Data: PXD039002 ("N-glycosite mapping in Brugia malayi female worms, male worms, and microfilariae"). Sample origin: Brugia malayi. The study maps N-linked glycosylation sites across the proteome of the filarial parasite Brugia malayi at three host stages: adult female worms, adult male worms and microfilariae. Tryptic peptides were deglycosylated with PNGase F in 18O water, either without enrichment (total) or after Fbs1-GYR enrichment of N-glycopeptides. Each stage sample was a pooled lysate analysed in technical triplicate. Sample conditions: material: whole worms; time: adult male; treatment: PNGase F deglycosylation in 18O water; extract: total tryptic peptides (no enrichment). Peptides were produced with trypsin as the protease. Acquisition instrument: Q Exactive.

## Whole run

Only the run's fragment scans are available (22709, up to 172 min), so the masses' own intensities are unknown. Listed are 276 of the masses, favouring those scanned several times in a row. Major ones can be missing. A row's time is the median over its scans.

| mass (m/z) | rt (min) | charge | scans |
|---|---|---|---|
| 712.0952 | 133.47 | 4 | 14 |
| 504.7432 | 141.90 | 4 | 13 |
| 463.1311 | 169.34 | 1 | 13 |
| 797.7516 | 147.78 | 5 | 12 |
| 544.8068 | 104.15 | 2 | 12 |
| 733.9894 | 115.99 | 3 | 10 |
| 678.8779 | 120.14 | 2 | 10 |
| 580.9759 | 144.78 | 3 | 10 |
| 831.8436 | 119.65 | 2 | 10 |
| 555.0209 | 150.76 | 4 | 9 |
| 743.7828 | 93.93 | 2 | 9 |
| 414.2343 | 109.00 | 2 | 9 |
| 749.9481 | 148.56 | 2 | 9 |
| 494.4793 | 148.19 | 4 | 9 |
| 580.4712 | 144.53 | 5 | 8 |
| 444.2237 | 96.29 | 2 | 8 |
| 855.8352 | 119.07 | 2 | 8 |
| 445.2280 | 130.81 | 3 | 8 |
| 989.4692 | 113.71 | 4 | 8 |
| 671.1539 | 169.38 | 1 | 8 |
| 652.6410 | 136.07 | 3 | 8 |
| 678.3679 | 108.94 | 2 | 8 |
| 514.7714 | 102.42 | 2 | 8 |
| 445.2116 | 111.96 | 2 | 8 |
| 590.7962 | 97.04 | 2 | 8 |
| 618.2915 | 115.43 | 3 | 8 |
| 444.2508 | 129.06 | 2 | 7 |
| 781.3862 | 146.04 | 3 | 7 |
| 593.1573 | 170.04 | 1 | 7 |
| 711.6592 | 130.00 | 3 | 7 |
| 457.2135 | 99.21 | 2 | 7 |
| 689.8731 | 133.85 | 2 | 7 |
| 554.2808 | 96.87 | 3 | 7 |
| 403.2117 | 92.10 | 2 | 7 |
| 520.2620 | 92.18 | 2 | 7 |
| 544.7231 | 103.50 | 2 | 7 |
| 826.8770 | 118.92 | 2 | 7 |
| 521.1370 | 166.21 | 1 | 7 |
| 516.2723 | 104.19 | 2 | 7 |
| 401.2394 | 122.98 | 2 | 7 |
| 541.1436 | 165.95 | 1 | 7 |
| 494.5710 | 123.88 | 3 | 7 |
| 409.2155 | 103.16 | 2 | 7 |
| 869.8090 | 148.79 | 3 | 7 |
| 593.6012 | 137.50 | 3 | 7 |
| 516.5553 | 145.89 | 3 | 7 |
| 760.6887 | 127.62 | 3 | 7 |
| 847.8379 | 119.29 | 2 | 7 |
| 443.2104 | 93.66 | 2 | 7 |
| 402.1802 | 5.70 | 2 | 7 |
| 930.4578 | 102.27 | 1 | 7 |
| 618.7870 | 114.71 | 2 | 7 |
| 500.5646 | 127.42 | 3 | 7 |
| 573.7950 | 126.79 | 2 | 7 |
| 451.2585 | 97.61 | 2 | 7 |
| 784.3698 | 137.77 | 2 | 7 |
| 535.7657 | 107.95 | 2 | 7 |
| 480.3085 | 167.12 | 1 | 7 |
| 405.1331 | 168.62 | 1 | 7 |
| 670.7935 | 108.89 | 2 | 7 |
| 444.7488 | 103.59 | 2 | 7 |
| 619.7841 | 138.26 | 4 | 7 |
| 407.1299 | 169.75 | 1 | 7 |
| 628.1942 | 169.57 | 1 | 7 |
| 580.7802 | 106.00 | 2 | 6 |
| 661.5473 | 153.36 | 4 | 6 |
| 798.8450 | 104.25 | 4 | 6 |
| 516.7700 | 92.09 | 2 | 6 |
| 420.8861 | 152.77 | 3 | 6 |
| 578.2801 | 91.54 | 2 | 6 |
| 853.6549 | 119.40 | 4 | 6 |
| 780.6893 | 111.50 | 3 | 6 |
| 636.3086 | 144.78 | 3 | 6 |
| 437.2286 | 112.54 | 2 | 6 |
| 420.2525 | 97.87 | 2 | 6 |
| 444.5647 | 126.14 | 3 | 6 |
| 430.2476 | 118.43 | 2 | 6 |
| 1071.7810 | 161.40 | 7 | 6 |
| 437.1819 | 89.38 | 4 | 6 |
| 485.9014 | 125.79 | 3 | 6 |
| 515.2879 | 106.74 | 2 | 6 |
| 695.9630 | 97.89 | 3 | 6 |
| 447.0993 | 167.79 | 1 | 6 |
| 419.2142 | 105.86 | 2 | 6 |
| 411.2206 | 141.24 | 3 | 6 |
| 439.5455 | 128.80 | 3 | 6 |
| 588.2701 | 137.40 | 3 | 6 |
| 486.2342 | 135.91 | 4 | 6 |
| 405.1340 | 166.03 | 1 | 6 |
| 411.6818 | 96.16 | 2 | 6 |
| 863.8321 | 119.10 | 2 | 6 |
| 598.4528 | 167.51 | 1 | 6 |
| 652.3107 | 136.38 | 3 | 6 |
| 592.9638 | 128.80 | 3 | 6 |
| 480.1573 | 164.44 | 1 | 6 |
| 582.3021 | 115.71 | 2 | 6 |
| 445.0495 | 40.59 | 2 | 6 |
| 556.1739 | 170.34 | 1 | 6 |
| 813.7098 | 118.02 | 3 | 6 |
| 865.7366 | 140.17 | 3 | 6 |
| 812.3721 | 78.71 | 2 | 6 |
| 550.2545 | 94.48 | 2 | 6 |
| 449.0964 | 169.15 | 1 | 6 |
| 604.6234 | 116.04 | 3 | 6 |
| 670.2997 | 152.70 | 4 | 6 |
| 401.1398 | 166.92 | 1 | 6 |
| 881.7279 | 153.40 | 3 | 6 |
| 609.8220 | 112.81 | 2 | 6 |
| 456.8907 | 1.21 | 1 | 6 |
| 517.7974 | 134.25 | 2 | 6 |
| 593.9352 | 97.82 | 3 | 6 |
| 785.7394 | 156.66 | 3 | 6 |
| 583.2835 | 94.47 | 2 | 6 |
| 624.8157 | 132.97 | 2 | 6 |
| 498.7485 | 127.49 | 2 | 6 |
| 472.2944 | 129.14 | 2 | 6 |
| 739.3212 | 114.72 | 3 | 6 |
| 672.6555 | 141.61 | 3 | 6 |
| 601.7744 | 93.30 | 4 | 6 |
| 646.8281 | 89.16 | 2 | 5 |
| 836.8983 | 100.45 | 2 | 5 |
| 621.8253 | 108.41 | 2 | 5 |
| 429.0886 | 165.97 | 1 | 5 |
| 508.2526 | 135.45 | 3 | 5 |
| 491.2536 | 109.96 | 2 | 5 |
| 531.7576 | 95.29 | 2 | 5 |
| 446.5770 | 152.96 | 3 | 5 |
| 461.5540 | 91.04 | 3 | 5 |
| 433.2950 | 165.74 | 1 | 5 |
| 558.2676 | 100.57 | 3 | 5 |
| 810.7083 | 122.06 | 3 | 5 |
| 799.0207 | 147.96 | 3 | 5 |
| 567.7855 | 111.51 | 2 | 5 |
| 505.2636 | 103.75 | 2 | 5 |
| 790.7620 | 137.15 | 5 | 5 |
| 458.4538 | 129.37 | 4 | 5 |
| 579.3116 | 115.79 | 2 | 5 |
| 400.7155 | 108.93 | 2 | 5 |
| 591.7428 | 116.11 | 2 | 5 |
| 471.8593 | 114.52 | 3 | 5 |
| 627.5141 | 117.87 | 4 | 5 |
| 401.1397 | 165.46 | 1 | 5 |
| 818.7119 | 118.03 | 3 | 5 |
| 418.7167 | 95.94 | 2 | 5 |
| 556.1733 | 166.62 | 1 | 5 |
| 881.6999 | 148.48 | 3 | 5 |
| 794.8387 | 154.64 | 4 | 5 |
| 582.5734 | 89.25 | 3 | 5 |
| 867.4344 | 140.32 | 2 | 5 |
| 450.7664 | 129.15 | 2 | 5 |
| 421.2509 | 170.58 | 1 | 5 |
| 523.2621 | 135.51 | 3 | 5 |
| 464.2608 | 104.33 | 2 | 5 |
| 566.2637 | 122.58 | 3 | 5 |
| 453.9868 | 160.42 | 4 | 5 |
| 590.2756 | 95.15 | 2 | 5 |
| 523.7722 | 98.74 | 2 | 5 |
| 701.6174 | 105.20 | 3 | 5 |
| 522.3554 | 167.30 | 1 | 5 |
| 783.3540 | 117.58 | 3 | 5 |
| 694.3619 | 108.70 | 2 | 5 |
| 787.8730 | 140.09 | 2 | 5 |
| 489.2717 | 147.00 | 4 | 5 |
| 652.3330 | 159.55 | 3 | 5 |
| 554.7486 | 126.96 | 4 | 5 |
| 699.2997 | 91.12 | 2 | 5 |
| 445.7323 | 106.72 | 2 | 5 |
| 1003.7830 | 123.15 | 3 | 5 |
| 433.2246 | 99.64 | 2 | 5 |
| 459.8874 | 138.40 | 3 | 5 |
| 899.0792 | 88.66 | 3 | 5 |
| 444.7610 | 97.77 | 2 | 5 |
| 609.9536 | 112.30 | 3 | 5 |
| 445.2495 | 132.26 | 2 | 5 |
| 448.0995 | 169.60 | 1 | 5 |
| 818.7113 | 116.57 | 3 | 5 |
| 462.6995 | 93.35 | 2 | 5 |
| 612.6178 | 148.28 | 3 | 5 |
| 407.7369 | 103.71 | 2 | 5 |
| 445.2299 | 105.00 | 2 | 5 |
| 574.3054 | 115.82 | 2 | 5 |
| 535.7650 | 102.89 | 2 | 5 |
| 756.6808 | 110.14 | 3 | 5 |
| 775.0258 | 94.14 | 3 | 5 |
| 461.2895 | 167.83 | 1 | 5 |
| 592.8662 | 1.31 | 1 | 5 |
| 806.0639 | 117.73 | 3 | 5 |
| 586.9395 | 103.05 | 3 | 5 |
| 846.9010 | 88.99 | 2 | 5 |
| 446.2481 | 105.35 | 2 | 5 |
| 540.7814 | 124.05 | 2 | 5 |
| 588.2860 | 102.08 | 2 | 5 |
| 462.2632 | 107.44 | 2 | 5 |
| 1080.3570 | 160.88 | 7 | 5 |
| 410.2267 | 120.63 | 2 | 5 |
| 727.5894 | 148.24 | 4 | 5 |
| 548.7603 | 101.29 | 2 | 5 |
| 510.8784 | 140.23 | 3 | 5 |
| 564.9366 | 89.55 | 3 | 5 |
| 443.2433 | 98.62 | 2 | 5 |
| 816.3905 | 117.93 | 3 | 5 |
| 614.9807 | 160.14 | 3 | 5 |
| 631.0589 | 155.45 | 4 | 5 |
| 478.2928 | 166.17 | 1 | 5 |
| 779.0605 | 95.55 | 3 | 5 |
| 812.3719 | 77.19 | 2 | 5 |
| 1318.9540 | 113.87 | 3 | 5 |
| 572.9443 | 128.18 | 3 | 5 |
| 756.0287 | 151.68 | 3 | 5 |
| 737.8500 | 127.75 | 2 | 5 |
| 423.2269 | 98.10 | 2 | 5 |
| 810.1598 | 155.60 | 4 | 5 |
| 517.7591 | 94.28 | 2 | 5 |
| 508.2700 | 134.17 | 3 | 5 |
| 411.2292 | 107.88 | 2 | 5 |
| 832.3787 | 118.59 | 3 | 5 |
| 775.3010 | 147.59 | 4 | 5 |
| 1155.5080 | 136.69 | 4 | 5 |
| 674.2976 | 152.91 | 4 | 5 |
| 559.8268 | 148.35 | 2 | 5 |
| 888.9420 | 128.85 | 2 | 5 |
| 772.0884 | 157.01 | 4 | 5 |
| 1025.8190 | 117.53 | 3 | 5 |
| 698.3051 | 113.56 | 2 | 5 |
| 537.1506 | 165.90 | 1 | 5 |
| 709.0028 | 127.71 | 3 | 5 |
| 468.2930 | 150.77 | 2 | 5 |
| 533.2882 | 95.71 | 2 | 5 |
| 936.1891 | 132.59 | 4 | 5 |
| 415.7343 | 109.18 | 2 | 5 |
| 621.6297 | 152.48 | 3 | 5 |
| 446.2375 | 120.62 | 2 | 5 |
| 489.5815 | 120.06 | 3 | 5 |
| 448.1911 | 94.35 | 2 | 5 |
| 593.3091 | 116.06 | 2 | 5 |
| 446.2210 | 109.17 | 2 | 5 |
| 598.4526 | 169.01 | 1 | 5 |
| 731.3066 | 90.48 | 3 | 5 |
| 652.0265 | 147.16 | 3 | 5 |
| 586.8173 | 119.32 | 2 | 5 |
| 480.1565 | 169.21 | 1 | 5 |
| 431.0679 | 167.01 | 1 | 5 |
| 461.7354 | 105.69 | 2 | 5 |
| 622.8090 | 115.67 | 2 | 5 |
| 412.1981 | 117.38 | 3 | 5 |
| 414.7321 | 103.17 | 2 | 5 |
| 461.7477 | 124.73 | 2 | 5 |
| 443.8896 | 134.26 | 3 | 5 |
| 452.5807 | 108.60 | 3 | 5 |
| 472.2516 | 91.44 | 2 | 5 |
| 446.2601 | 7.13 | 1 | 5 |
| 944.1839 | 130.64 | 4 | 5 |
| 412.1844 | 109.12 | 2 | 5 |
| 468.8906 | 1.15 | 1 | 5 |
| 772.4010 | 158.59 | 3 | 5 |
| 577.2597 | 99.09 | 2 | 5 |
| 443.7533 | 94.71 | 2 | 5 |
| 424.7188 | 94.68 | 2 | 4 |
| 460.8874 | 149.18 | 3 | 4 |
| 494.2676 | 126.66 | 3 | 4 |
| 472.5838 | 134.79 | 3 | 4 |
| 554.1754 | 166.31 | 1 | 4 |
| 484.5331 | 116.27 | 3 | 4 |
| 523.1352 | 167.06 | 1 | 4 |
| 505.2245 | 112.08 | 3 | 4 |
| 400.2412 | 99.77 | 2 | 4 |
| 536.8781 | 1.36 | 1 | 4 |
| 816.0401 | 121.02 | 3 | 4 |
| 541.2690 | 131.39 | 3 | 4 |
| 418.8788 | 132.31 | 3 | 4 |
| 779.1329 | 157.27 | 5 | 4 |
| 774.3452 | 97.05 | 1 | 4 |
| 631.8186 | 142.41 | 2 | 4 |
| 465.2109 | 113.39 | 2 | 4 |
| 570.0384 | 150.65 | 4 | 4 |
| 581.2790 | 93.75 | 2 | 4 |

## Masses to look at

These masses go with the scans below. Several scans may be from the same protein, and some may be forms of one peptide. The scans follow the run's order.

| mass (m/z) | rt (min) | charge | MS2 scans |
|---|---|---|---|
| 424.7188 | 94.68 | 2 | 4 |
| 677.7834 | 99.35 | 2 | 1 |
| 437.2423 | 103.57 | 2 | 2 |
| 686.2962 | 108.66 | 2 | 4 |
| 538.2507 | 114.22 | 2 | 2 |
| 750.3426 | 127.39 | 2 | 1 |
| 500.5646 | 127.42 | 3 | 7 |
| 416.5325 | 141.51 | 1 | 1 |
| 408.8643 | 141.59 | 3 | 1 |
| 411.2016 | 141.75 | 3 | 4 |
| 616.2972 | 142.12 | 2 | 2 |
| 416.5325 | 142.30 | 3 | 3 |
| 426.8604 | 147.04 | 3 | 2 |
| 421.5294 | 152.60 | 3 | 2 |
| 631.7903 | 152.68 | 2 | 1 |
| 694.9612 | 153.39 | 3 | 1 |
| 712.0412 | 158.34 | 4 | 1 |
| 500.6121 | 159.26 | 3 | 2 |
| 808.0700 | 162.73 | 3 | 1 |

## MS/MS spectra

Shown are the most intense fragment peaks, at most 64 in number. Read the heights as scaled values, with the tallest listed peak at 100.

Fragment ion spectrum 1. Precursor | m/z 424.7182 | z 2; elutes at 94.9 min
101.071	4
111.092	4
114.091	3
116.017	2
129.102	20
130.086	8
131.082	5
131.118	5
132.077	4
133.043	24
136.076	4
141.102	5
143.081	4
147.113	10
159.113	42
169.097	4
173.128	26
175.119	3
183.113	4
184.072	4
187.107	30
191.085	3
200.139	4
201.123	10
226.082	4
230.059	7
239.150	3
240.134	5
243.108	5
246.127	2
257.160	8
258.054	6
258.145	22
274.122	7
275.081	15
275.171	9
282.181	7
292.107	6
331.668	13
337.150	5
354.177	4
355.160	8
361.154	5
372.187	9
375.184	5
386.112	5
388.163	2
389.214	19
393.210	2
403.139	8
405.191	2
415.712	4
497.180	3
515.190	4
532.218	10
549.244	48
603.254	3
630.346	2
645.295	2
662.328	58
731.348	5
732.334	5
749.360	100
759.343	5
Candidate peptides:
1) VSLC(+57.02)NQK [99%]
Source protein: Bm340 (Bm340, A0A0K0JA37)
Ion assignments: {"101.071": "Imm-Q", "129.102": "y1-H2O", "130.086": "y1-NH3", "133.043": "Imm-C(cam)", "147.113": "y1", "159.113": "a2", "169.097": "b2-H2O", "173.128": "int SL-CO", "183.113": "int SL-H2O", "187.107": "b2", "201.123": "int SL", "243.108": "int NQ", "246.127": "int LC(+57.02)-CO", "257.160": "y2-H2O", "258.145": "y2-NH3", "274.122": "int LC(+57.02)", "275.081": "int C(+57.02)N", "275.171": "y2", "282.181": "b3-H2O", "331.668": "y5^2+", "361.154": "int SLC(+57.02)", "372.187": "y3-NH3", "375.184": "y6^2+", "388.163": "int LC(+57.02)N", "389.214": "y3", "403.139": "int C(+57.02)NQ", "415.712": "precursor-H2O^2+", "532.218": "y4-NH3", "549.244": "y4", "645.295": "y5-NH3", "662.328": "y5", "731.348": "y6-H2O", "732.334": "y6-NH3", "749.360": "y6"}

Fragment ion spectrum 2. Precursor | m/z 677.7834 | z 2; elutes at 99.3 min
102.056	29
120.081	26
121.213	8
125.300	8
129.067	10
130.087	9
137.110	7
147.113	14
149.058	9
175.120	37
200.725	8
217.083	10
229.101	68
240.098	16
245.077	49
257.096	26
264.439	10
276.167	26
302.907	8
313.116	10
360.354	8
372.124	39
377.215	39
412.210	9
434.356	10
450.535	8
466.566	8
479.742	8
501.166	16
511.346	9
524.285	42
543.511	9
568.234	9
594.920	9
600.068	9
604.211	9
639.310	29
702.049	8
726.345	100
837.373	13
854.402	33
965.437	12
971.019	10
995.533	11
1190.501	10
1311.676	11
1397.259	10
Candidate peptides:
1) C(+39.99)LDEQSDFTTR [75%]
2) other [25%]
Source protein: Bm3610 (Bm3610, A0A4E9F0A3), if the peptide is right
Ion assignments: {"102.056": "Imm-E", "120.081": "Imm-F", "175.120": "y1", "217.083": "int DE-CO", "229.101": "a2", "245.077": "int DE", "257.096": "b2", "276.167": "y2", "372.124": "b3", "377.215": "y3", "501.166": "b4", "524.285": "y4", "639.310": "y5", "726.345": "y6", "837.373": "y7-NH3", "854.402": "y7", "965.437": "y8-H2O"}

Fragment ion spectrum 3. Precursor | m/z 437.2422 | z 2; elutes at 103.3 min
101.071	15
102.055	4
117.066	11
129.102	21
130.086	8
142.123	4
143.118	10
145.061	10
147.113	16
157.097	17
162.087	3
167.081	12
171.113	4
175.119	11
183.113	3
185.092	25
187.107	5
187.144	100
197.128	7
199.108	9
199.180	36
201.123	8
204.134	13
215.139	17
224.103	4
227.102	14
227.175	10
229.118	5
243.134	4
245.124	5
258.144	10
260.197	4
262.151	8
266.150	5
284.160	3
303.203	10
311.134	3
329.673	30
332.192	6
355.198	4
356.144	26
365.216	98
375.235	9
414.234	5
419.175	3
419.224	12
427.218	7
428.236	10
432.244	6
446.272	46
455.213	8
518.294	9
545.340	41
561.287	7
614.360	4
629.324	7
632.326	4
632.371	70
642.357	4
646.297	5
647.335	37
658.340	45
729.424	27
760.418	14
Candidate peptides:
1) GSPSVALSR [99%]
Source protein: Bm3610 (Bm3610, A0A4E9F0A3)
Ion assignments: {"117.066": "a2", "145.061": "b2", "175.119": "y1", "224.103": "b3-H2O", "245.124": "y2-NH3", "258.144": "int SVA", "262.151": "y2", "266.150": "int PSV-H2O", "284.160": "int PSV", "311.134": "b4-H2O", "355.198": "int PSVA", "365.216": "y7^2+", "375.235": "y3", "428.236": "precursor-H2O^2+", "446.272": "y4", "545.340": "y5", "614.360": "y6-H2O", "632.371": "y6", "729.424": "y7"}

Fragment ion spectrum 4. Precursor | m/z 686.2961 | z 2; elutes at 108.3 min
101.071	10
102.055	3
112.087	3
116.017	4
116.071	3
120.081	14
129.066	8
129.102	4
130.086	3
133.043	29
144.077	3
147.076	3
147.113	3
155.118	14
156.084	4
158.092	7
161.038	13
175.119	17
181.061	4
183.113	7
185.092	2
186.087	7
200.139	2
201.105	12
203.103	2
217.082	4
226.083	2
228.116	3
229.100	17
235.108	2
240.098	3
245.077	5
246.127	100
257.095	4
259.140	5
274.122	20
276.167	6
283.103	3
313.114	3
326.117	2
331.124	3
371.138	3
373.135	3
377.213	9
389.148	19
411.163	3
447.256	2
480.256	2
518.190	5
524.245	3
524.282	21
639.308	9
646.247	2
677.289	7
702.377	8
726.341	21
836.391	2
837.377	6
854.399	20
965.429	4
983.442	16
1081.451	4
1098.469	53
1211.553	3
Candidate peptides:
1) C(+57.02)LDEQSDFTTR [99%]
Source protein: Bm3610 (Bm3610, A0A4E9F0A3)
Ion assignments: {"101.071": "Imm-Q", "102.055": "Imm-E", "112.087": "Imm-R-NH3", "120.081": "Imm-F", "133.043": "a1", "158.092": "y1-NH3", "175.119": "y1", "185.092": "int TT-H2O", "203.103": "int TT", "217.082": "int DE-CO", "245.077": "int DE", "246.127": "a2", "259.140": "y2-NH3", "274.122": "b2", "276.167": "y2", "313.114": "int QSD-H2O", "331.124": "int QSD", "371.138": "b3-H2O", "373.135": "int DEQ", "377.213": "y3", "389.148": "b3", "518.190": "b4", "524.282": "y4", "639.308": "y5", "646.247": "b5", "677.289": "precursor-H2O^2+", "726.341": "y6", "836.391": "y7-H2O", "837.377": "y7-NH3", "854.399": "y7", "965.429": "y8-H2O", "983.442": "y8", "1081.451": "y9-NH3", "1098.469": "y9", "1211.553": "y10"}

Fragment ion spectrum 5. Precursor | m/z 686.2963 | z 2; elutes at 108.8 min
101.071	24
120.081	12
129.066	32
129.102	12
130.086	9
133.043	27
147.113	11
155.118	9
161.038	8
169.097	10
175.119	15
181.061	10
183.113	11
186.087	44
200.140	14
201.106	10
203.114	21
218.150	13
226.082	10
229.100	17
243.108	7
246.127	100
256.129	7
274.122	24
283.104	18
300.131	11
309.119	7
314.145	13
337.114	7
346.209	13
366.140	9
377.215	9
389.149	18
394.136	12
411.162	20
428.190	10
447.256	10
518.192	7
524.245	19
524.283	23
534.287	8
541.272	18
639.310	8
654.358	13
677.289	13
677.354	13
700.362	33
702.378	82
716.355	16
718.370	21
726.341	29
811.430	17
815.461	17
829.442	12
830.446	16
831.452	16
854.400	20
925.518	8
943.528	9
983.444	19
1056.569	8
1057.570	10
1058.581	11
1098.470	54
The same precursor as scan 4. The peaks in common include scan 4's y1, y3, y4, y5, y6, y7, y8 and y9.
Candidate peptides:
1) C(+57.02)LDEQSDFTTR [99%]
Source protein: Bm3610 (Bm3610, A0A4E9F0A3)
Ion assignments: {"101.071": "Imm-Q", "120.081": "Imm-F", "133.043": "a1", "175.119": "y1", "246.127": "a2", "274.122": "b2", "377.215": "y3", "389.149": "b3", "518.192": "b4", "524.283": "y4", "639.310": "y5", "677.289": "precursor-H2O^2+", "726.341": "y6", "854.400": "y7", "983.444": "y8", "1098.470": "y9"}

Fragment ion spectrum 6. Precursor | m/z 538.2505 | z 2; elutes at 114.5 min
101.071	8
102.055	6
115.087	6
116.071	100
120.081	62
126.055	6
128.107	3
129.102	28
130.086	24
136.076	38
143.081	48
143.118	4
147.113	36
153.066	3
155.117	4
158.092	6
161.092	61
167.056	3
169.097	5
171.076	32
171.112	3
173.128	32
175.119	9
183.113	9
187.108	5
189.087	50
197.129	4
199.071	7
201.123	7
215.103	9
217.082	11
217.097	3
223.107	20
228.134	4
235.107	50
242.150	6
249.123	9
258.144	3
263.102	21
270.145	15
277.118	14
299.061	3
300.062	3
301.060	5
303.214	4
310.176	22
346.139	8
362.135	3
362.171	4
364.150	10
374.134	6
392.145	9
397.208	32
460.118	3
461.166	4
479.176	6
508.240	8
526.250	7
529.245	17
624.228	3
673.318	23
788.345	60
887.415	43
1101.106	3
Candidate peptides:
1) STVDFESYK [99%]
Source protein: Bm3610 (Bm3610, A0A4E9F0A3)
Ion assignments: {"102.055": "Imm-E", "120.081": "Imm-F", "129.102": "y1-H2O", "130.086": "y1-NH3", "136.076": "Imm-Y", "147.113": "y1", "161.092": "a2", "171.076": "b2-H2O", "173.128": "int TV-CO", "183.113": "int TV-H2O", "187.108": "int VD-CO", "189.087": "b2", "199.071": "int ES-H2O", "201.123": "int TV", "215.103": "int VD", "217.082": "int ES", "235.107": "int DF-CO", "249.123": "int FE-CO", "263.102": "int DF", "270.145": "b3-H2O", "277.118": "int FE", "310.176": "y2", "346.139": "int FES-H2O", "362.171": "int VDF", "364.150": "int FES", "374.134": "int DFE-H2O", "392.145": "int DFE", "397.208": "y3", "479.176": "int DFES", "508.240": "y4-H2O", "526.250": "y4", "529.245": "precursor-H2O^2+", "673.318": "y5", "788.345": "y6", "887.415": "y7"}

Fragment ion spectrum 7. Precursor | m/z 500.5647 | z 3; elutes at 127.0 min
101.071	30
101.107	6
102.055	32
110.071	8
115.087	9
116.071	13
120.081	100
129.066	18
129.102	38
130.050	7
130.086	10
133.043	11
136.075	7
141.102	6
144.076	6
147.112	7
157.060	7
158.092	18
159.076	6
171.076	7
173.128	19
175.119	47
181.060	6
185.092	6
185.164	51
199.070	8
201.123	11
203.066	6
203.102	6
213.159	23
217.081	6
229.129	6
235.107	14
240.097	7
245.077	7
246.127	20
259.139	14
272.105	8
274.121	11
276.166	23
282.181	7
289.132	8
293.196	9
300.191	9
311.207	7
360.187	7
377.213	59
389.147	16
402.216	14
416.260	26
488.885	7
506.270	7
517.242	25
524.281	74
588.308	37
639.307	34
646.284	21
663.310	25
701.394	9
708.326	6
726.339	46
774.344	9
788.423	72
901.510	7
Compared with scan 5, the neutral mass is about 128.09 Da heavier. The peaks in common include that scan's y1, y3, y4, y5 and y6. Moved by the same mass: that scan's b2 to 402.216 (b3 here), b3 to 517.242 (b4 here), b4 to 646.284 (b5 here).
Candidate peptides:
1) KC(+57.02)LDEQSDFTTR [99%]
Source protein: Bm3610 (Bm3610, A0A4E9F0A3)
Ion assignments: {"101.071": "Imm-Q", "101.107": "a1", "102.055": "Imm-E", "120.081": "Imm-F", "133.043": "Imm-C(cam)", "158.092": "y1-NH3", "175.119": "y1", "185.092": "int TT-H2O", "203.066": "int SD", "203.102": "int TT", "217.081": "int DE-CO", "245.077": "int DE", "246.127": "int C(+57.02)L-CO", "259.139": "y2-NH3", "272.105": "b2-NH3", "274.121": "int C(+57.02)L", "276.166": "y2", "289.132": "b2", "360.187": "y3-NH3", "377.213": "y3", "389.147": "int C(+57.02)LD", "402.216": "b3", "506.270": "y4-H2O", "517.242": "b4", "524.281": "y4", "639.307": "y5", "646.284": "b5", "708.326": "y6-H2O", "726.339": "y6", "774.344": "b6"}
Apparently also in the isolation window: VLSIGDGIAR (2+), giving b2 213.159, b3 300.191, y4 416.260, y6 588.308, y7 701.394, y8 788.423, y9 901.510

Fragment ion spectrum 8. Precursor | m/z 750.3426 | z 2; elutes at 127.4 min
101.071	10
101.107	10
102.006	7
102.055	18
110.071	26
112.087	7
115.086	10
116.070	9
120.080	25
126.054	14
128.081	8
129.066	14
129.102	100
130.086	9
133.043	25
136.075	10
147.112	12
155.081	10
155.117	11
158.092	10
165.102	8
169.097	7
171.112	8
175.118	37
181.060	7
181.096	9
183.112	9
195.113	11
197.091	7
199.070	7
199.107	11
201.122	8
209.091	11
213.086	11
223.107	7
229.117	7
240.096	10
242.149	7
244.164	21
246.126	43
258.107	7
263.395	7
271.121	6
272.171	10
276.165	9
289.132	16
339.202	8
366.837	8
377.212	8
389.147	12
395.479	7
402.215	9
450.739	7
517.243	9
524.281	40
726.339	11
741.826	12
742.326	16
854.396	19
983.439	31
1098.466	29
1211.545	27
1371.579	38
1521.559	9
Same neutral mass as scan 7, at another charge and at about the same time. The peaks in common include that scan's b2, b3, b4, y1, y2, y3, y4 and y6.
Candidate peptides:
1) KC(+57.02)LDEQSDFTTR [99%]
Source protein: Bm3610 (Bm3610, A0A4E9F0A3)
Ion assignments: {"101.071": "Imm-Q", "101.107": "a1", "102.055": "Imm-E", "112.087": "Imm-R-NH3", "120.080": "Imm-F", "133.043": "Imm-C(cam)", "158.092": "y1-NH3", "175.118": "y1", "271.121": "b2-H2O", "276.165": "y2", "289.132": "b2", "377.212": "y3", "389.147": "int C(+57.02)LD", "402.215": "b3", "517.243": "b4", "524.281": "y4", "726.339": "y6", "741.826": "precursor-NH3^2+", "742.326": "precursor-NH3^2+ iso1", "854.396": "y7", "983.439": "y8", "1098.466": "y9", "1211.545": "y10", "1371.579": "y11"}

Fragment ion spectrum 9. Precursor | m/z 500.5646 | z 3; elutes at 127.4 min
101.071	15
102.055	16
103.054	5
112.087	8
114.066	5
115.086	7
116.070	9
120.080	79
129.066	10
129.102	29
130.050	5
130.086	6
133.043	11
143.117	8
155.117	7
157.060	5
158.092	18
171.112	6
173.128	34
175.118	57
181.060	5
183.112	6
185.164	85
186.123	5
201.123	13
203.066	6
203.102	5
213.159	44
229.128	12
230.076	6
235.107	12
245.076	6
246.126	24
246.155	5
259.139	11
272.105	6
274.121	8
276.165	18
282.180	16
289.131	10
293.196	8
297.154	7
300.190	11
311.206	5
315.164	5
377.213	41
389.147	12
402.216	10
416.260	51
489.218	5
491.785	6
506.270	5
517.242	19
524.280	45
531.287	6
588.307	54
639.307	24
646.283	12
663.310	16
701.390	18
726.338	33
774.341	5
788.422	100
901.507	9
Same precursor as scan 7 and at about the same time. Shared peaks include scan 7's b5, b6, y1, y2, y3, y4, y5 and y6.
Candidate peptides:
1) KC(+57.02)LDEQSDFTTR [99%]
Source protein: Bm3610 (Bm3610, A0A4E9F0A3)
Ion assignments: {"101.071": "Imm-Q", "102.055": "Imm-E", "112.087": "Imm-R-NH3", "120.080": "Imm-F", "133.043": "Imm-C(cam)", "158.092": "y1-NH3", "175.118": "y1", "259.139": "y2-NH3", "272.105": "b2-NH3", "276.165": "y2", "289.131": "b2", "377.213": "y3", "389.147": "int C(+57.02)LD", "402.216": "b3", "506.270": "y4-H2O", "517.242": "b4", "524.280": "y4", "639.307": "y5", "646.283": "b5", "726.338": "y6", "774.341": "b6"}
Apparently also in the isolation window: VLSIGDGIAR (2+), giving b2 213.159, y2 246.155, b3 300.190, y4 416.260, y5 531.287, y6 588.307, y7 701.390, y8 788.422, y9 901.507

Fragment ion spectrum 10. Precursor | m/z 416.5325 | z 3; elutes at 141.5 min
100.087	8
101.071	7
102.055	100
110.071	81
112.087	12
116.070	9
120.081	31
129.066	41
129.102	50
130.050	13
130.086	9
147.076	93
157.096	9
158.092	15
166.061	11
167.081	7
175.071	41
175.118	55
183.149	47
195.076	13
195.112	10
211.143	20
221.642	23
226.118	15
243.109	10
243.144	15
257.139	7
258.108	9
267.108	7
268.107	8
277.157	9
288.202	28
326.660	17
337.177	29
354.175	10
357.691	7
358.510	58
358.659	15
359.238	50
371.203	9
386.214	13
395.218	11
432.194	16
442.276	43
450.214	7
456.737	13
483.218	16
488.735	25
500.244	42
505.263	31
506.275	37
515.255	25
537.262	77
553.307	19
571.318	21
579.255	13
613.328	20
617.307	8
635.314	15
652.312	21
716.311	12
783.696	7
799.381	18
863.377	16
Candidate peptides:
1) SSPLFHEQM(+15.99)R [99%]
Source protein: Bm3610 (Bm3610, A0A4E9F0A3)
Ion assignments: {"101.071": "Imm-Q", "102.055": "Imm-E", "110.071": "Imm-H", "112.087": "Imm-R-NH3", "120.081": "Imm-F", "147.076": "a2", "158.092": "y1-NH3", "175.071": "b2", "175.118": "y1", "326.660": "y5-CH4SO^2+", "358.510": "y8^3+", "358.659": "y5^2+", "386.214": "y3-CH4SO", "432.194": "y6^2+", "450.214": "y3", "456.737": "y7-CH4SO^2+", "488.735": "y7^2+", "505.263": "y8-CH4SO^2+", "515.255": "y4-CH4SO", "537.262": "y8^2+", "579.255": "y4", "652.312": "y5-CH4SO", "716.311": "y5", "799.381": "y6-CH4SO", "863.377": "y6"}
Apparently also in the isolation window: KNQELEM(+15.99)ALR (3+), giving b2 243.144, y2 288.202, y3 359.238, b3 371.203, b4 500.244, y4 506.275, b5 613.328, y5 635.314

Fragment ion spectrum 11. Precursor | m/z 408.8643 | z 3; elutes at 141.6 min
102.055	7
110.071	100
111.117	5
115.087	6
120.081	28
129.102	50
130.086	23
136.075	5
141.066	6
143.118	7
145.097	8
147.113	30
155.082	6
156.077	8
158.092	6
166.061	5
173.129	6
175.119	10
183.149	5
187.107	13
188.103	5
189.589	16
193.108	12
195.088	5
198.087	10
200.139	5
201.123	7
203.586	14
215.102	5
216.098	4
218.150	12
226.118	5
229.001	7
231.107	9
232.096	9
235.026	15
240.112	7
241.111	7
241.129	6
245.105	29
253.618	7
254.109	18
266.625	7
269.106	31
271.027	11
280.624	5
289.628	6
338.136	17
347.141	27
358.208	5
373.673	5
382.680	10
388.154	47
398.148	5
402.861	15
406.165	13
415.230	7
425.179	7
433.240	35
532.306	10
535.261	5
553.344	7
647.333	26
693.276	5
Candidate peptides:
1) HMHTADVGGTAK [99%]
Source protein: Isocitrate dehydrogenase [NAD] subunit, mitochondrial (Bm7104, A0A4E9EW33)
Ion assignments: {"110.071": "Imm-H", "129.102": "y1-H2O", "130.086": "y1-NH3", "147.113": "y1", "187.107": "int DV-CO", "198.087": "int GGT-H2O", "200.139": "y2-H2O", "201.123": "y2-NH3", "203.586": "b3^2+", "215.102": "int DV", "216.098": "int GGT", "218.150": "y2", "241.111": "a2", "245.105": "b4-H2O^2+", "254.109": "b4^2+", "269.106": "b2", "280.624": "b5-H2O^2+", "289.628": "b5^2+", "338.136": "b6-H2O^2+", "347.141": "b6^2+", "358.208": "y4-H2O", "388.154": "b3-H2O", "402.861": "precursor-H2O^3+", "406.165": "b3", "415.230": "y5-H2O", "425.179": "int HTAD", "433.240": "y5", "532.306": "y6", "535.261": "y11-H2O^2+", "647.333": "y7", "693.276": "b6"}

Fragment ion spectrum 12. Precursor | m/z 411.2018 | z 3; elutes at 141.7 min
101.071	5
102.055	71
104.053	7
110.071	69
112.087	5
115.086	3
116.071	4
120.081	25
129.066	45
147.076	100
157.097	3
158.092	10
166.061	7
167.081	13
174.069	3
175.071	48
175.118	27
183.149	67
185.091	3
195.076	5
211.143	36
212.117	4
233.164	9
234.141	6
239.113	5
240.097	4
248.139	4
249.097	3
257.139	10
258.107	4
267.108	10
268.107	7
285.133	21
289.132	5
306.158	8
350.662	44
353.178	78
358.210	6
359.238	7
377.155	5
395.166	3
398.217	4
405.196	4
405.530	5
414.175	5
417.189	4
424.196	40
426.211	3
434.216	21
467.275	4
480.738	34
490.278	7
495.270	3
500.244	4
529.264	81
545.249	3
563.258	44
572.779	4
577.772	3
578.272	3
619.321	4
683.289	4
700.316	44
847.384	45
Against scan 10, this peptide measures about 15.99 Da lighter. The peaks in common include scan 10's b2 and y1. Moved by the same mass, divided by the ion's charge: scan 10's y3 to 434.216, y4 to 563.258, y5 to 700.316, y5^2+ to 350.662, y6 to 847.384.
Candidate peptides:
1) SSPLFHEQMR [99%]
Source protein: Bm3610 (Bm3610, A0A4E9F0A3)
Ion assignments: {"101.071": "Imm-Q", "102.055": "Imm-E", "104.053": "Imm-M", "110.071": "Imm-H", "112.087": "Imm-R-NH3", "120.081": "Imm-F", "147.076": "a2", "157.097": "int SP-CO", "158.092": "y1-NH3", "167.081": "int SP-H2O", "175.071": "b2", "175.118": "y1", "183.149": "int PL-CO", "185.091": "int SP", "211.143": "int PL", "239.113": "int HE-CO", "240.097": "int EQ-H2O", "249.097": "int HE-H2O", "257.139": "int FH-CO", "258.107": "int EQ", "267.108": "int HE", "285.133": "int FH", "289.132": "y2-NH3", "306.158": "y2", "350.662": "y5^2+", "353.178": "y8^3+", "358.210": "int PLF", "377.155": "int HEQ-H2O", "395.166": "int HEQ", "398.217": "int LFH", "405.196": "precursor-H2O^3+", "405.530": "precursor-H2O^3+ iso1", "414.175": "int FHE", "417.189": "y3-NH3", "424.196": "y6^2+", "434.216": "y3", "480.738": "y7^2+", "495.270": "int PLFH", "529.264": "y8^2+", "545.249": "y4-H2O", "563.258": "y4", "572.779": "y9^2+", "683.289": "y5-NH3", "700.316": "y5", "847.384": "y6"}
Apparently also in the isolation window: KNQELEMALR (3+), giving y3 359.238, y4 490.278, b4 500.244, y5 619.321

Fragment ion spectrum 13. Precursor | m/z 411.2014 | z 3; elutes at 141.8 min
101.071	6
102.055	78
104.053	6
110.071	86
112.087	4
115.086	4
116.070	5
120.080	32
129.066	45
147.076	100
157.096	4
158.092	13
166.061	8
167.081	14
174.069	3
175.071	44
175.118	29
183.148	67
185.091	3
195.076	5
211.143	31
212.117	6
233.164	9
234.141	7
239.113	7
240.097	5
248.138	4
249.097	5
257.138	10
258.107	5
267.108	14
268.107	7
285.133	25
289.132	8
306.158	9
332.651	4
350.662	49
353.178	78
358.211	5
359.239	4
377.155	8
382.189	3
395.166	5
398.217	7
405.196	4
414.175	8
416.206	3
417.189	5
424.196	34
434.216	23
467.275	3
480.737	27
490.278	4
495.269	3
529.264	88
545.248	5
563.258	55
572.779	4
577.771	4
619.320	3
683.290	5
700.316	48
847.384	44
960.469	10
Same precursor as scan 12 and at about the same time. The peaks in common include that scan's y5, y5^2+, y6, y6^2+, y7^2+, y8^2+, y8^3+ and y9^2+.
Candidate peptides:
1) SSPLFHEQMR [99%]
Source protein: Bm3610 (Bm3610, A0A4E9F0A3)
Ion assignments: {"101.071": "Imm-Q", "102.055": "Imm-E", "104.053": "Imm-M", "110.071": "Imm-H", "112.087": "Imm-R-NH3", "120.080": "Imm-F", "147.076": "a2", "157.096": "int SP-CO", "158.092": "y1-NH3", "167.081": "int SP-H2O", "175.071": "b2", "175.118": "y1", "183.148": "int PL-CO", "185.091": "int SP", "211.143": "int PL", "239.113": "int HE-CO", "240.097": "int EQ-H2O", "249.097": "int HE-H2O", "257.138": "int FH-CO", "258.107": "int EQ", "267.108": "int HE", "285.133": "int FH", "289.132": "y2-NH3", "306.158": "y2", "350.662": "y5^2+", "353.178": "y8^3+", "358.211": "int PLF", "377.155": "int HEQ-H2O", "382.189": "y9^3+", "395.166": "int HEQ", "398.217": "int LFH", "405.196": "precursor-H2O^3+", "414.175": "int FHE", "416.206": "y3-H2O", "417.189": "y3-NH3", "424.196": "y6^2+", "434.216": "y3", "480.737": "y7^2+", "495.269": "int PLFH", "529.264": "y8^2+", "545.248": "y4-H2O", "563.258": "y4", "572.779": "y9^2+", "683.290": "y5-NH3", "700.316": "y5", "847.384": "y6", "960.469": "y7"}

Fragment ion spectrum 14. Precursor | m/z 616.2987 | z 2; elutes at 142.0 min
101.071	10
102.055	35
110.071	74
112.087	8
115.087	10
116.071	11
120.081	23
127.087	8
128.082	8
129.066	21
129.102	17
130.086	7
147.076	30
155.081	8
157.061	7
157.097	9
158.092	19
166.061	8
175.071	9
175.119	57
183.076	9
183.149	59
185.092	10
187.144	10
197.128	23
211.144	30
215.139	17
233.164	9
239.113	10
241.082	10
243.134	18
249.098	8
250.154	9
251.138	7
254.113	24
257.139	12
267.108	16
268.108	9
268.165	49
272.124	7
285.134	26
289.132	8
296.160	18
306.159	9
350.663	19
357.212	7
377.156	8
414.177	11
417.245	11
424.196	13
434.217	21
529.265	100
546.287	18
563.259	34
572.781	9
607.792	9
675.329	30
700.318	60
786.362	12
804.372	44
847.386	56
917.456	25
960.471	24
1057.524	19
The same neutral mass as scan 13, in a different charge state and at about the same time. Shared peaks include that scan's y4, y5, y5^2+, y6, y6^2+, y7, y8^2+ and y9^2+.
Candidate peptides:
1) SSPLFHEQMR [99%]
Source protein: Bm3610 (Bm3610, A0A4E9F0A3)
Ion assignments: {"101.071": "Imm-Q", "102.055": "Imm-E", "110.071": "Imm-H", "112.087": "Imm-R-NH3", "120.081": "Imm-F", "147.076": "a2", "157.061": "b2-H2O", "157.097": "int SP-CO", "158.092": "y1-NH3", "175.071": "b2", "175.119": "y1", "183.149": "int PL-CO", "185.092": "int SP", "211.144": "int PL", "239.113": "int HE-CO", "249.098": "int HE-H2O", "254.113": "b3-H2O", "257.139": "int FH-CO", "267.108": "int HE", "272.124": "b3", "285.134": "int FH", "289.132": "y2-NH3", "306.159": "y2", "350.663": "y5^2+", "414.177": "int FHE", "424.196": "y6^2+", "434.217": "y3", "529.265": "y8^2+", "563.259": "y4", "572.781": "y9^2+", "700.318": "y5", "847.386": "y6", "960.471": "y7", "1057.524": "y8"}

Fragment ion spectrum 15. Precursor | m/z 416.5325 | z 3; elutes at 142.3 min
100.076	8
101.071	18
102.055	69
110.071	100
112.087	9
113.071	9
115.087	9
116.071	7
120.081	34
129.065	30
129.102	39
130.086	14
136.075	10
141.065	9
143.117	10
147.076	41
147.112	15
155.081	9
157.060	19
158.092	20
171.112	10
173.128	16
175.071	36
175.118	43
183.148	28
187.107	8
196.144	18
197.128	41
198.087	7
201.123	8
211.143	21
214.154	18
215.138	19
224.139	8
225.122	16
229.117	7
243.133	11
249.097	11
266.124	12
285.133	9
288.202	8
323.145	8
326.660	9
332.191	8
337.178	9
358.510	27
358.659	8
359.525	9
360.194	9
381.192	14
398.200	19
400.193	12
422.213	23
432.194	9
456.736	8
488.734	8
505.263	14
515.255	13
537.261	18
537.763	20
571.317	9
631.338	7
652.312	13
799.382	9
The same precursor as scan 10. Shared peaks include that scan's b2, y1, y5^2+, y6^2+, y7^2+, y8^2+ and y8^3+.
Candidate peptides:
1) SSPLFHEQM(+15.99)R [99%]
Source protein: Bm3610 (Bm3610, A0A4E9F0A3)
Ion assignments: {"101.071": "Imm-Q", "102.055": "Imm-E", "110.071": "Imm-H", "112.087": "Imm-R-NH3", "120.081": "Imm-F", "147.076": "a2", "157.060": "b2-H2O", "158.092": "y1-NH3", "175.071": "b2", "175.118": "y1", "326.660": "y5-CH4SO^2+", "358.510": "y8^3+", "358.659": "y5^2+", "400.193": "y6-CH4SO^2+", "432.194": "y6^2+", "456.736": "y7-CH4SO^2+", "488.734": "y7^2+", "505.263": "y8-CH4SO^2+", "515.255": "y4-CH4SO", "537.261": "y8^2+", "537.763": "y8^2+ iso1", "652.312": "y5-CH4SO", "799.382": "y6-CH4SO"}

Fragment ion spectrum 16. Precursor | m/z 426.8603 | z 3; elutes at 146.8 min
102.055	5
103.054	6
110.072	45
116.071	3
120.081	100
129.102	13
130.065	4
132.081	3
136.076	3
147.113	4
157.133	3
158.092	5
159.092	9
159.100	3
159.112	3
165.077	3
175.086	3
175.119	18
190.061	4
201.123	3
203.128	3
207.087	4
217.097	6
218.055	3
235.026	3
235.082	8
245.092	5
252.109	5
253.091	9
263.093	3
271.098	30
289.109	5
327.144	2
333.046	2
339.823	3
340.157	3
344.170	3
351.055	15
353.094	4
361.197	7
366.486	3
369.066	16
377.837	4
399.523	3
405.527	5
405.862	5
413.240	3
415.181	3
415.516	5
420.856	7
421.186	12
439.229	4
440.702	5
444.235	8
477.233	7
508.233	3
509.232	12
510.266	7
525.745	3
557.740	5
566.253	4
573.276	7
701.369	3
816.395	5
Candidate peptides:
1) FNHDKEM(+15.99)WR [99%]
Source protein: Bm3610 (Bm3610, A0A4E9F0A3)
Ion assignments: {"102.055": "Imm-E", "110.072": "Imm-H", "120.081": "Imm-F", "158.092": "y1-NH3", "159.092": "Imm-W", "175.119": "y1", "245.092": "b2-NH3", "252.109": "int NH", "253.091": "int HD", "339.823": "y7^3+", "340.157": "y7^3+ iso1", "344.170": "y2-NH3", "361.197": "y2", "377.837": "y8^3+", "405.527": "precursor-CH4SO^3+", "405.862": "precursor-CH4SO^3+ iso1", "420.856": "precursor-H2O^3+", "421.186": "precursor-NH3^3+", "440.702": "y6^2+", "444.235": "y3-CH4SO", "477.233": "y7-CH4SO^2+", "508.233": "y3", "509.232": "y7^2+", "557.740": "y8-NH3^2+", "566.253": "y8^2+", "573.276": "y4-CH4SO", "701.369": "y5-CH4SO", "816.395": "y6-CH4SO"}

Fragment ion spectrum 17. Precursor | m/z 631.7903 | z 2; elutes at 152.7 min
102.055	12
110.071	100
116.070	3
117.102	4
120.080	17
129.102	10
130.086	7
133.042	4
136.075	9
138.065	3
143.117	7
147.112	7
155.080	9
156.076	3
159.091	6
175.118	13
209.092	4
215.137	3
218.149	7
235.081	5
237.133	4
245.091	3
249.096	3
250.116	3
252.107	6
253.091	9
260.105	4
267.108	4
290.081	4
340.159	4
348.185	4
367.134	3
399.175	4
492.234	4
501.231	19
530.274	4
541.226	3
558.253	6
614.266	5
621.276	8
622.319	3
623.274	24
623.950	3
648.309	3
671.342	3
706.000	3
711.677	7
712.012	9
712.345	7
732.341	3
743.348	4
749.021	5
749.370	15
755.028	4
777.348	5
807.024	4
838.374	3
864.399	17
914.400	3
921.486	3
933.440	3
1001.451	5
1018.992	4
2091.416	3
Against scan 16, this peptide measures about 15.99 Da lighter. The peaks in common include that scan's y1. Shifted by that mass, divided by the ion's charge: that scan's y3 to 492.234, y7^2+ to 501.231, y8^2+ to 558.253.
Candidate peptides:
1) FNHDKEMWR [99%]
Source protein: Bm3610 (Bm3610, A0A4E9F0A3)
Ion assignments: {"102.055": "Imm-E", "110.071": "Imm-H", "120.080": "Imm-F", "159.091": "Imm-W", "175.118": "y1", "245.091": "b2-NH3", "252.107": "int NH", "253.091": "int HD", "367.134": "int NHD", "399.175": "b3", "492.234": "y3", "501.231": "y7^2+", "558.253": "y8^2+", "621.276": "y4", "623.274": "precursor-NH3^2+", "732.341": "y5-NH3", "749.370": "y5", "864.399": "y6", "1001.451": "y7"}

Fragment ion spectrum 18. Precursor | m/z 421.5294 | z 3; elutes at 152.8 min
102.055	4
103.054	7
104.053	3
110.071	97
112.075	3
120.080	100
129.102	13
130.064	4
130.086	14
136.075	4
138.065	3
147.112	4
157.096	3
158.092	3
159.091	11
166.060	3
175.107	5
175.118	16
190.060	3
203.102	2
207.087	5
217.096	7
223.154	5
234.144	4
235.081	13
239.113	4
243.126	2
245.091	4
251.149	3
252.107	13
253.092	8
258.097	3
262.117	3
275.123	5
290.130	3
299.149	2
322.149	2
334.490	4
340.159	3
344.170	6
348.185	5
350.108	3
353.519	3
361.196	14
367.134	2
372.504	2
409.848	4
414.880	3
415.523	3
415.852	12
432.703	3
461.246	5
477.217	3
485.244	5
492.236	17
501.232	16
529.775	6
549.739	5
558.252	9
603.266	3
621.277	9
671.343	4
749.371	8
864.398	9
Same neutral mass as scan 17, in a different charge state and at about the same time. The peaks in common include that scan's y1, y3, y4, y5, y6, y7^2+ and y8^2+.
Candidate peptides:
1) FNHDKEMWR [99%]
Source protein: Bm3610 (Bm3610, A0A4E9F0A3)
Ion assignments: {"102.055": "Imm-E", "104.053": "Imm-M", "110.071": "Imm-H", "120.080": "Imm-F", "158.092": "y1-NH3", "159.091": "Imm-W", "175.118": "y1", "245.091": "b2-NH3", "252.107": "int NH", "253.092": "int HD", "262.117": "b2", "334.490": "y7^3+", "344.170": "y2-NH3", "361.196": "y2", "367.134": "int NHD", "372.504": "y8^3+", "415.523": "precursor-H2O^3+", "415.852": "precursor-NH3^3+", "432.703": "y6^2+", "492.236": "y3", "501.232": "y7^2+", "549.739": "y8-NH3^2+", "558.252": "y8^2+", "603.266": "y4-H2O", "621.277": "y4", "749.371": "y5", "864.398": "y6"}
Apparently also in the isolation window: TTHHISVHNSK (3+), giving y1 147.112, b2 203.102, y2 234.144, b3 340.159, y3 348.185, b4 477.217, y4 485.244, y6 671.343

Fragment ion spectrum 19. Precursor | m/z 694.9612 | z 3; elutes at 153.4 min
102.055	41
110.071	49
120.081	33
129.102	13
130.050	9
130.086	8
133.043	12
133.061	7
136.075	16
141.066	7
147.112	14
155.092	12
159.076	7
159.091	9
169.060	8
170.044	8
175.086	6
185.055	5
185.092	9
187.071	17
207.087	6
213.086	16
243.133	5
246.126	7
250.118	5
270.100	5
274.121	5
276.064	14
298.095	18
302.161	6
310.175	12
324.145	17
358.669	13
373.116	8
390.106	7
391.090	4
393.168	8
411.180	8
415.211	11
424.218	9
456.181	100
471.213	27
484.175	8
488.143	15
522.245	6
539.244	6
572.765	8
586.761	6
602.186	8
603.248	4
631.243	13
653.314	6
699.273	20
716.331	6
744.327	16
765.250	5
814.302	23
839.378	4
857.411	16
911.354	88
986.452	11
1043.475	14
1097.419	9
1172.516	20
Candidate peptides:
1) FWHC(+57.02)LLEGEPDC(+57.02)DNYK [99%]
Source protein: Bm340 (Bm340, A0A0K0JA37)
Ion assignments: {"102.055": "Imm-E", "110.071": "Imm-H", "120.081": "Imm-F", "129.102": "y1-H2O", "130.086": "y1-NH3", "133.043": "Imm-C(cam)", "136.075": "Imm-Y", "147.112": "y1", "159.076": "int EG-CO", "159.091": "Imm-W", "169.060": "int EG-H2O", "185.092": "int PD-CO", "187.071": "int EG", "213.086": "int PD", "243.133": "int LE", "246.126": "int C(+57.02)L-CO", "270.100": "int HC(+57.02)-CO", "274.121": "int C(+57.02)L", "276.064": "int DC(+57.02)", "298.095": "int HC(+57.02)", "310.175": "y2", "324.145": "int WH", "373.116": "int PDC(+57.02)", "390.106": "int C(+57.02)DN", "391.090": "int DC(+57.02)D", "411.180": "int HC(+57.02)L", "424.218": "y3", "456.181": "y7^2+", "471.213": "b3", "484.175": "int WHC(+57.02)", "488.143": "int PDC(+57.02)D", "522.245": "b8^2+", "539.244": "y4", "586.761": "b9^2+", "602.186": "int PDC(+57.02)DN", "603.248": "a4", "631.243": "b4", "699.273": "y5", "716.331": "a5", "744.327": "b5", "765.250": "int PDC(+57.02)DNY", "814.302": "y6", "857.411": "b6", "911.354": "y7", "986.452": "b7", "1043.475": "b8", "1097.419": "y9", "1172.516": "b9"}

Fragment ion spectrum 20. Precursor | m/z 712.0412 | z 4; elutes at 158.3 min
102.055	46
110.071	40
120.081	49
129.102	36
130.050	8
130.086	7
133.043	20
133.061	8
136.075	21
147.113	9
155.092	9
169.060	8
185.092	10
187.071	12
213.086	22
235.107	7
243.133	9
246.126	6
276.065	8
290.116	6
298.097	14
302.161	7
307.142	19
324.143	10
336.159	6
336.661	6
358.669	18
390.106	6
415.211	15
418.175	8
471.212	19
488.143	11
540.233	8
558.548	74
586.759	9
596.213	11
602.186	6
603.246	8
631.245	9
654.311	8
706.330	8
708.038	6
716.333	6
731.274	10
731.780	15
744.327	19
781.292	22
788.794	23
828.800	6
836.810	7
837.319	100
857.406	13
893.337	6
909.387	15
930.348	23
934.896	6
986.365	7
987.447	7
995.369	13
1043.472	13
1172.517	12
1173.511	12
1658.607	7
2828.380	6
Against scan 19, the neutral mass is about 762.27 Da heavier. Shared peaks include scan 19's b3, b4, b5, b6, b8, b9, b9^2+ and y1. Moved by the same mass, divided by the ion's charge: scan 19's y7^2+ to 837.319 (y13^2+ here).
Candidate peptides:
1) FWHC(+57.02)LLEGEPDC(+57.02)DNYKGQC(+57.02)EC(+57.02)K [99%]
Source protein: Bm340 (Bm340, A0A0K0JA37)
Ion assignments: {"102.055": "Imm-E", "110.071": "Imm-H", "120.081": "Imm-F", "129.102": "y1-H2O", "130.086": "y1-NH3", "133.043": "Imm-C(cam)", "136.075": "Imm-Y", "147.113": "y1", "169.060": "int EG-H2O", "185.092": "int PD-CO", "187.071": "int EG", "213.086": "int PD", "243.133": "int LE", "276.065": "int DC(+57.02)", "290.116": "y2-NH3", "298.097": "int HC(+57.02)", "307.142": "y2", "324.143": "int WH", "390.106": "int C(+57.02)DN", "418.175": "y3-H2O", "471.212": "b3", "488.143": "int PDC(+57.02)D", "558.548": "y13^3+", "586.759": "b9^2+", "596.213": "y4", "602.186": "int PDC(+57.02)DN", "603.246": "a4", "631.245": "b4", "716.333": "a5", "731.274": "y11^2+", "731.780": "y11^2+ iso1", "744.327": "b5", "781.292": "y6", "788.794": "y12^2+", "828.800": "y13-NH3^2+", "837.319": "y13^2+", "857.406": "b6", "893.337": "y14-NH3^2+", "909.387": "y7", "930.348": "y15^2+", "986.365": "y16-NH3^2+", "1043.472": "b8", "1172.517": "b9", "1173.511": "b9 iso1"}

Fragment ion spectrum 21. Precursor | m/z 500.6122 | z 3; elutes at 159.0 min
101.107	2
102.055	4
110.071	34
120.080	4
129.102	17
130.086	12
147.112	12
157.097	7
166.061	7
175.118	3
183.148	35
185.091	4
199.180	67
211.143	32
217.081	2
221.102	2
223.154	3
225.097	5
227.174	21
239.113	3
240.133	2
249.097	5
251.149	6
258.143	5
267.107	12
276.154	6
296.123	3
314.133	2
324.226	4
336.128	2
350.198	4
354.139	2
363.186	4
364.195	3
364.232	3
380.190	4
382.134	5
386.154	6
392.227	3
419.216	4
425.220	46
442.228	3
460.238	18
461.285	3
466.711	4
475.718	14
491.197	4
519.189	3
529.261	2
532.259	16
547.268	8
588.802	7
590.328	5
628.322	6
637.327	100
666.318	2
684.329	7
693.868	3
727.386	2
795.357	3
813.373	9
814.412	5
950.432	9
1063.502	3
Candidate peptides:
1) LLPLIHEHSPSEK [99%]
Source protein: Bm3610 (Bm3610, A0A4E9F0A3)
Ion assignments: {"101.107": "Imm-K", "102.055": "Imm-E", "110.071": "Imm-H", "129.102": "y1-H2O", "130.086": "y1-NH3", "147.112": "y1", "157.097": "int SP-CO", "183.148": "int LP-CO", "185.091": "int SP", "199.180": "a2", "211.143": "int LP", "217.081": "int SE", "223.154": "int IH-CO", "225.097": "int HS", "227.174": "b2", "239.113": "int HE-CO", "249.097": "int HE-H2O", "251.149": "int IH", "258.143": "y2-H2O", "267.107": "int HE", "276.154": "y2", "296.123": "int PSE-H2O", "314.133": "int PSE", "324.226": "b3", "336.128": "int EHS-H2O", "354.139": "int EHS", "363.186": "y3", "364.232": "int LIH", "380.190": "int IHE", "425.220": "y11^3+", "442.228": "y4-H2O", "460.238": "y4", "461.285": "int PLIH", "466.711": "y8-H2O^2+", "475.718": "y8^2+", "491.197": "int HEHS", "529.261": "y5-H2O", "532.259": "y9^2+", "547.268": "y5", "588.802": "y10^2+", "590.328": "int PLIHE", "628.322": "y11-H2O^2+", "637.327": "y11^2+", "666.318": "y6-H2O", "684.329": "y6", "693.868": "y12^2+", "727.386": "int PLIHEH", "795.357": "y7-H2O", "813.373": "y7", "950.432": "y8", "1063.502": "y9"}

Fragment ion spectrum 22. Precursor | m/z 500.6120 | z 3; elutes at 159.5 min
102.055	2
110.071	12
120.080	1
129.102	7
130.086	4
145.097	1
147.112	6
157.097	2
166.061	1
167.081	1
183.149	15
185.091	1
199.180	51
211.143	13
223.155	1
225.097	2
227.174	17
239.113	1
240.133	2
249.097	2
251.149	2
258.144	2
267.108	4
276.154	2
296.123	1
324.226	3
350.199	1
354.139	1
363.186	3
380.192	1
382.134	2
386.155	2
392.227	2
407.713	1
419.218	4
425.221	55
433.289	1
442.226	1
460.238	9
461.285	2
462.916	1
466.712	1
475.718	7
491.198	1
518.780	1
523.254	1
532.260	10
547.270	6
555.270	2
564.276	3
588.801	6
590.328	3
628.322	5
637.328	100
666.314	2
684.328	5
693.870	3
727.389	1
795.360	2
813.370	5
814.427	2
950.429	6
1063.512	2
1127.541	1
Same precursor as scan 21. Shared peaks include that scan's y8, y8^2+, y9, y9^2+, y10^2+, y11^2+, y11^3+ and y12^2+.
Candidate peptides:
1) LLPLIHEHSPSEK [99%]
Source protein: Bm3610 (Bm3610, A0A4E9F0A3)
Ion assignments: {"102.055": "Imm-E", "110.071": "Imm-H", "129.102": "y1-H2O", "130.086": "y1-NH3", "147.112": "y1", "157.097": "int SP-CO", "167.081": "int SP-H2O", "183.149": "int LP-CO", "185.091": "int SP", "199.180": "a2", "211.143": "int LP", "223.155": "int IH-CO", "225.097": "int HS", "227.174": "b2", "239.113": "int HE-CO", "249.097": "int HE-H2O", "251.149": "int IH", "258.144": "y2-H2O", "267.108": "int HE", "276.154": "y2", "324.226": "b3", "354.139": "int EHS", "363.186": "y3", "380.192": "int IHE", "425.221": "y11^3+", "442.226": "y4-H2O", "460.238": "y4", "461.285": "int PLIH", "462.916": "y12^3+", "466.712": "y8-H2O^2+", "475.718": "y8^2+", "491.198": "int HEHS", "523.254": "y9-H2O^2+", "532.260": "y9^2+", "547.270": "y5", "588.801": "y10^2+", "590.328": "int PLIHE", "628.322": "y11-H2O^2+", "637.328": "y11^2+", "666.314": "y6-H2O", "684.328": "y6", "693.870": "y12^2+", "727.389": "int PLIHEH", "795.360": "y7-H2O", "813.370": "y7", "950.429": "y8", "1063.512": "y9"}

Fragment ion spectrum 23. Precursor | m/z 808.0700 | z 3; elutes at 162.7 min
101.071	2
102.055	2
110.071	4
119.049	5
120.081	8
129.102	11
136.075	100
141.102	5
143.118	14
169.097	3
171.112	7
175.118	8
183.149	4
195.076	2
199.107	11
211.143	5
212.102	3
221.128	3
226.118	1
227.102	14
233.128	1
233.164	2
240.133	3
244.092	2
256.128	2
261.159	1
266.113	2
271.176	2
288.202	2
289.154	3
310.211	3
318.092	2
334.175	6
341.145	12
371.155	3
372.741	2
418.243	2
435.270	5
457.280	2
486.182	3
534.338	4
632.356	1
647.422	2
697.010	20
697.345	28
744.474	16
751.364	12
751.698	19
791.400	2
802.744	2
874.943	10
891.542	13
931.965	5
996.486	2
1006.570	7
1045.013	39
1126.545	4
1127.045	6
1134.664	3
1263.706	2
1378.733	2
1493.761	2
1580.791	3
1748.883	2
Candidate peptides:
1) GLYPENPASDDEKDFPIVFIR [99%]
Source protein: Bm3610 (Bm3610, A0A4E9F0A3)
Ion assignments: {"102.055": "Imm-E", "120.081": "Imm-F", "136.075": "Imm-Y", "141.102": "int PA-CO", "143.118": "a2", "169.097": "int PA", "171.112": "b2", "175.118": "y1", "183.149": "int PI-CO", "199.107": "int PE-CO", "211.143": "int PI", "212.102": "int NP", "227.102": "int PE", "233.164": "int FI-CO", "244.092": "int EN", "256.128": "int PAS", "261.159": "int FI", "271.176": "y2-NH3", "288.202": "y2", "310.211": "int PIV", "318.092": "int SDD", "334.175": "b3", "341.145": "int PEN", "371.155": "int PASD", "372.741": "y6^2+", "418.243": "y3-NH3", "435.270": "y3", "457.280": "int FPIV", "486.182": "int PASDD", "534.338": "y4", "632.356": "y10^2+", "647.422": "y5", "697.010": "y18^3+", "697.345": "y18^3+ iso1", "744.474": "y6", "751.364": "y19^3+", "751.698": "y19^3+ iso1", "874.943": "y15^2+", "891.542": "y7", "931.965": "y16^2+", "996.486": "y17^2+", "1006.570": "y8", "1045.013": "y18^2+", "1126.545": "y19^2+", "1127.045": "y19^2+ iso1", "1134.664": "y9", "1263.706": "y10", "1378.733": "y11", "1493.761": "y12", "1580.791": "y13", "1748.883": "y15"}

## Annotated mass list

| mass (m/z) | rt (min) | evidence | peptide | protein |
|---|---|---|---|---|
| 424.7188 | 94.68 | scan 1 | VSLC(+57.02)NQK | Bm340 |
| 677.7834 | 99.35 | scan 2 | C(+39.99)LDEQSDFTTR (uncertain) | Bm3610 (A0A4E9F0A3), if the peptide is right |
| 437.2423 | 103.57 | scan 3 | GSPSVALSR | Bm3610 (A0A4E9F0A3) |
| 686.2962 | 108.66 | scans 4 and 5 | C(+57.02)LDEQSDFTTR | Bm3610 (A0A4E9F0A3) |
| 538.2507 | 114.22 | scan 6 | STVDFESYK | Bm3610 (A0A4E9F0A3) |
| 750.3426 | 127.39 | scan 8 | KC(+57.02)LDEQSDFTTR | Bm3610 (A0A4E9F0A3) |
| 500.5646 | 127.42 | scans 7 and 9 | KC(+57.02)LDEQSDFTTR | Bm3610 (A0A4E9F0A3) |
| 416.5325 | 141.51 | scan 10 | SSPLFHEQM(+15.99)R | Bm3610 (A0A4E9F0A3) |
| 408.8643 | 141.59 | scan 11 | HMHTADVGGTAK | Isocitrate dehydrogenase [NAD] subunit, mitochondrial (A0A4E9EW33) |
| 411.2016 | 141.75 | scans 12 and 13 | SSPLFHEQMR | Bm3610 (A0A4E9F0A3) |
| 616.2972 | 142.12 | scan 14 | SSPLFHEQMR | Bm3610 (A0A4E9F0A3) |
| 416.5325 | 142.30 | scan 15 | SSPLFHEQM(+15.99)R | Bm3610 (A0A4E9F0A3) |
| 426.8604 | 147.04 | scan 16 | FNHDKEM(+15.99)WR | Bm3610 (A0A4E9F0A3) |
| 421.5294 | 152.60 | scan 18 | FNHDKEMWR | Bm3610 (A0A4E9F0A3) |
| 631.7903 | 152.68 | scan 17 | FNHDKEMWR | Bm3610 (A0A4E9F0A3) |
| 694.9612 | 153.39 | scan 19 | FWHC(+57.02)LLEGEPDC(+57.02)DNYK | Bm340 |
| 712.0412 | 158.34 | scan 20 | FWHC(+57.02)LLEGEPDC(+57.02)DNYKGQC(+57.02)EC(+57.02)K | Bm340 |
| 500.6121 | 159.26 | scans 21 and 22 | LLPLIHEHSPSEK | Bm3610 (A0A4E9F0A3) |
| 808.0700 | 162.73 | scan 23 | GLYPENPASDDEKDFPIVFIR | Bm3610 (A0A4E9F0A3) |

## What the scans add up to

- Scans 1, 19 and 20: 3 peptides of Bm340 (Bm340, A0A0K0JA37). These scans cover residues 26-32 and 36-57 of its 61 residues.
- Scans 3, 4, 5, 6, 7, 8, 9, 10, 12, 13, 14, 15, 16, 17, 18, 21, 22 and 23: 8 peptides of Bm3610 (Bm3610, A0A4E9F0A3). These scans cover residues 89-101, 143-163, 194-203, 318-326, 375-386, 452-460 and 467-475 of its 483 residues. Scan 2 may belong here too.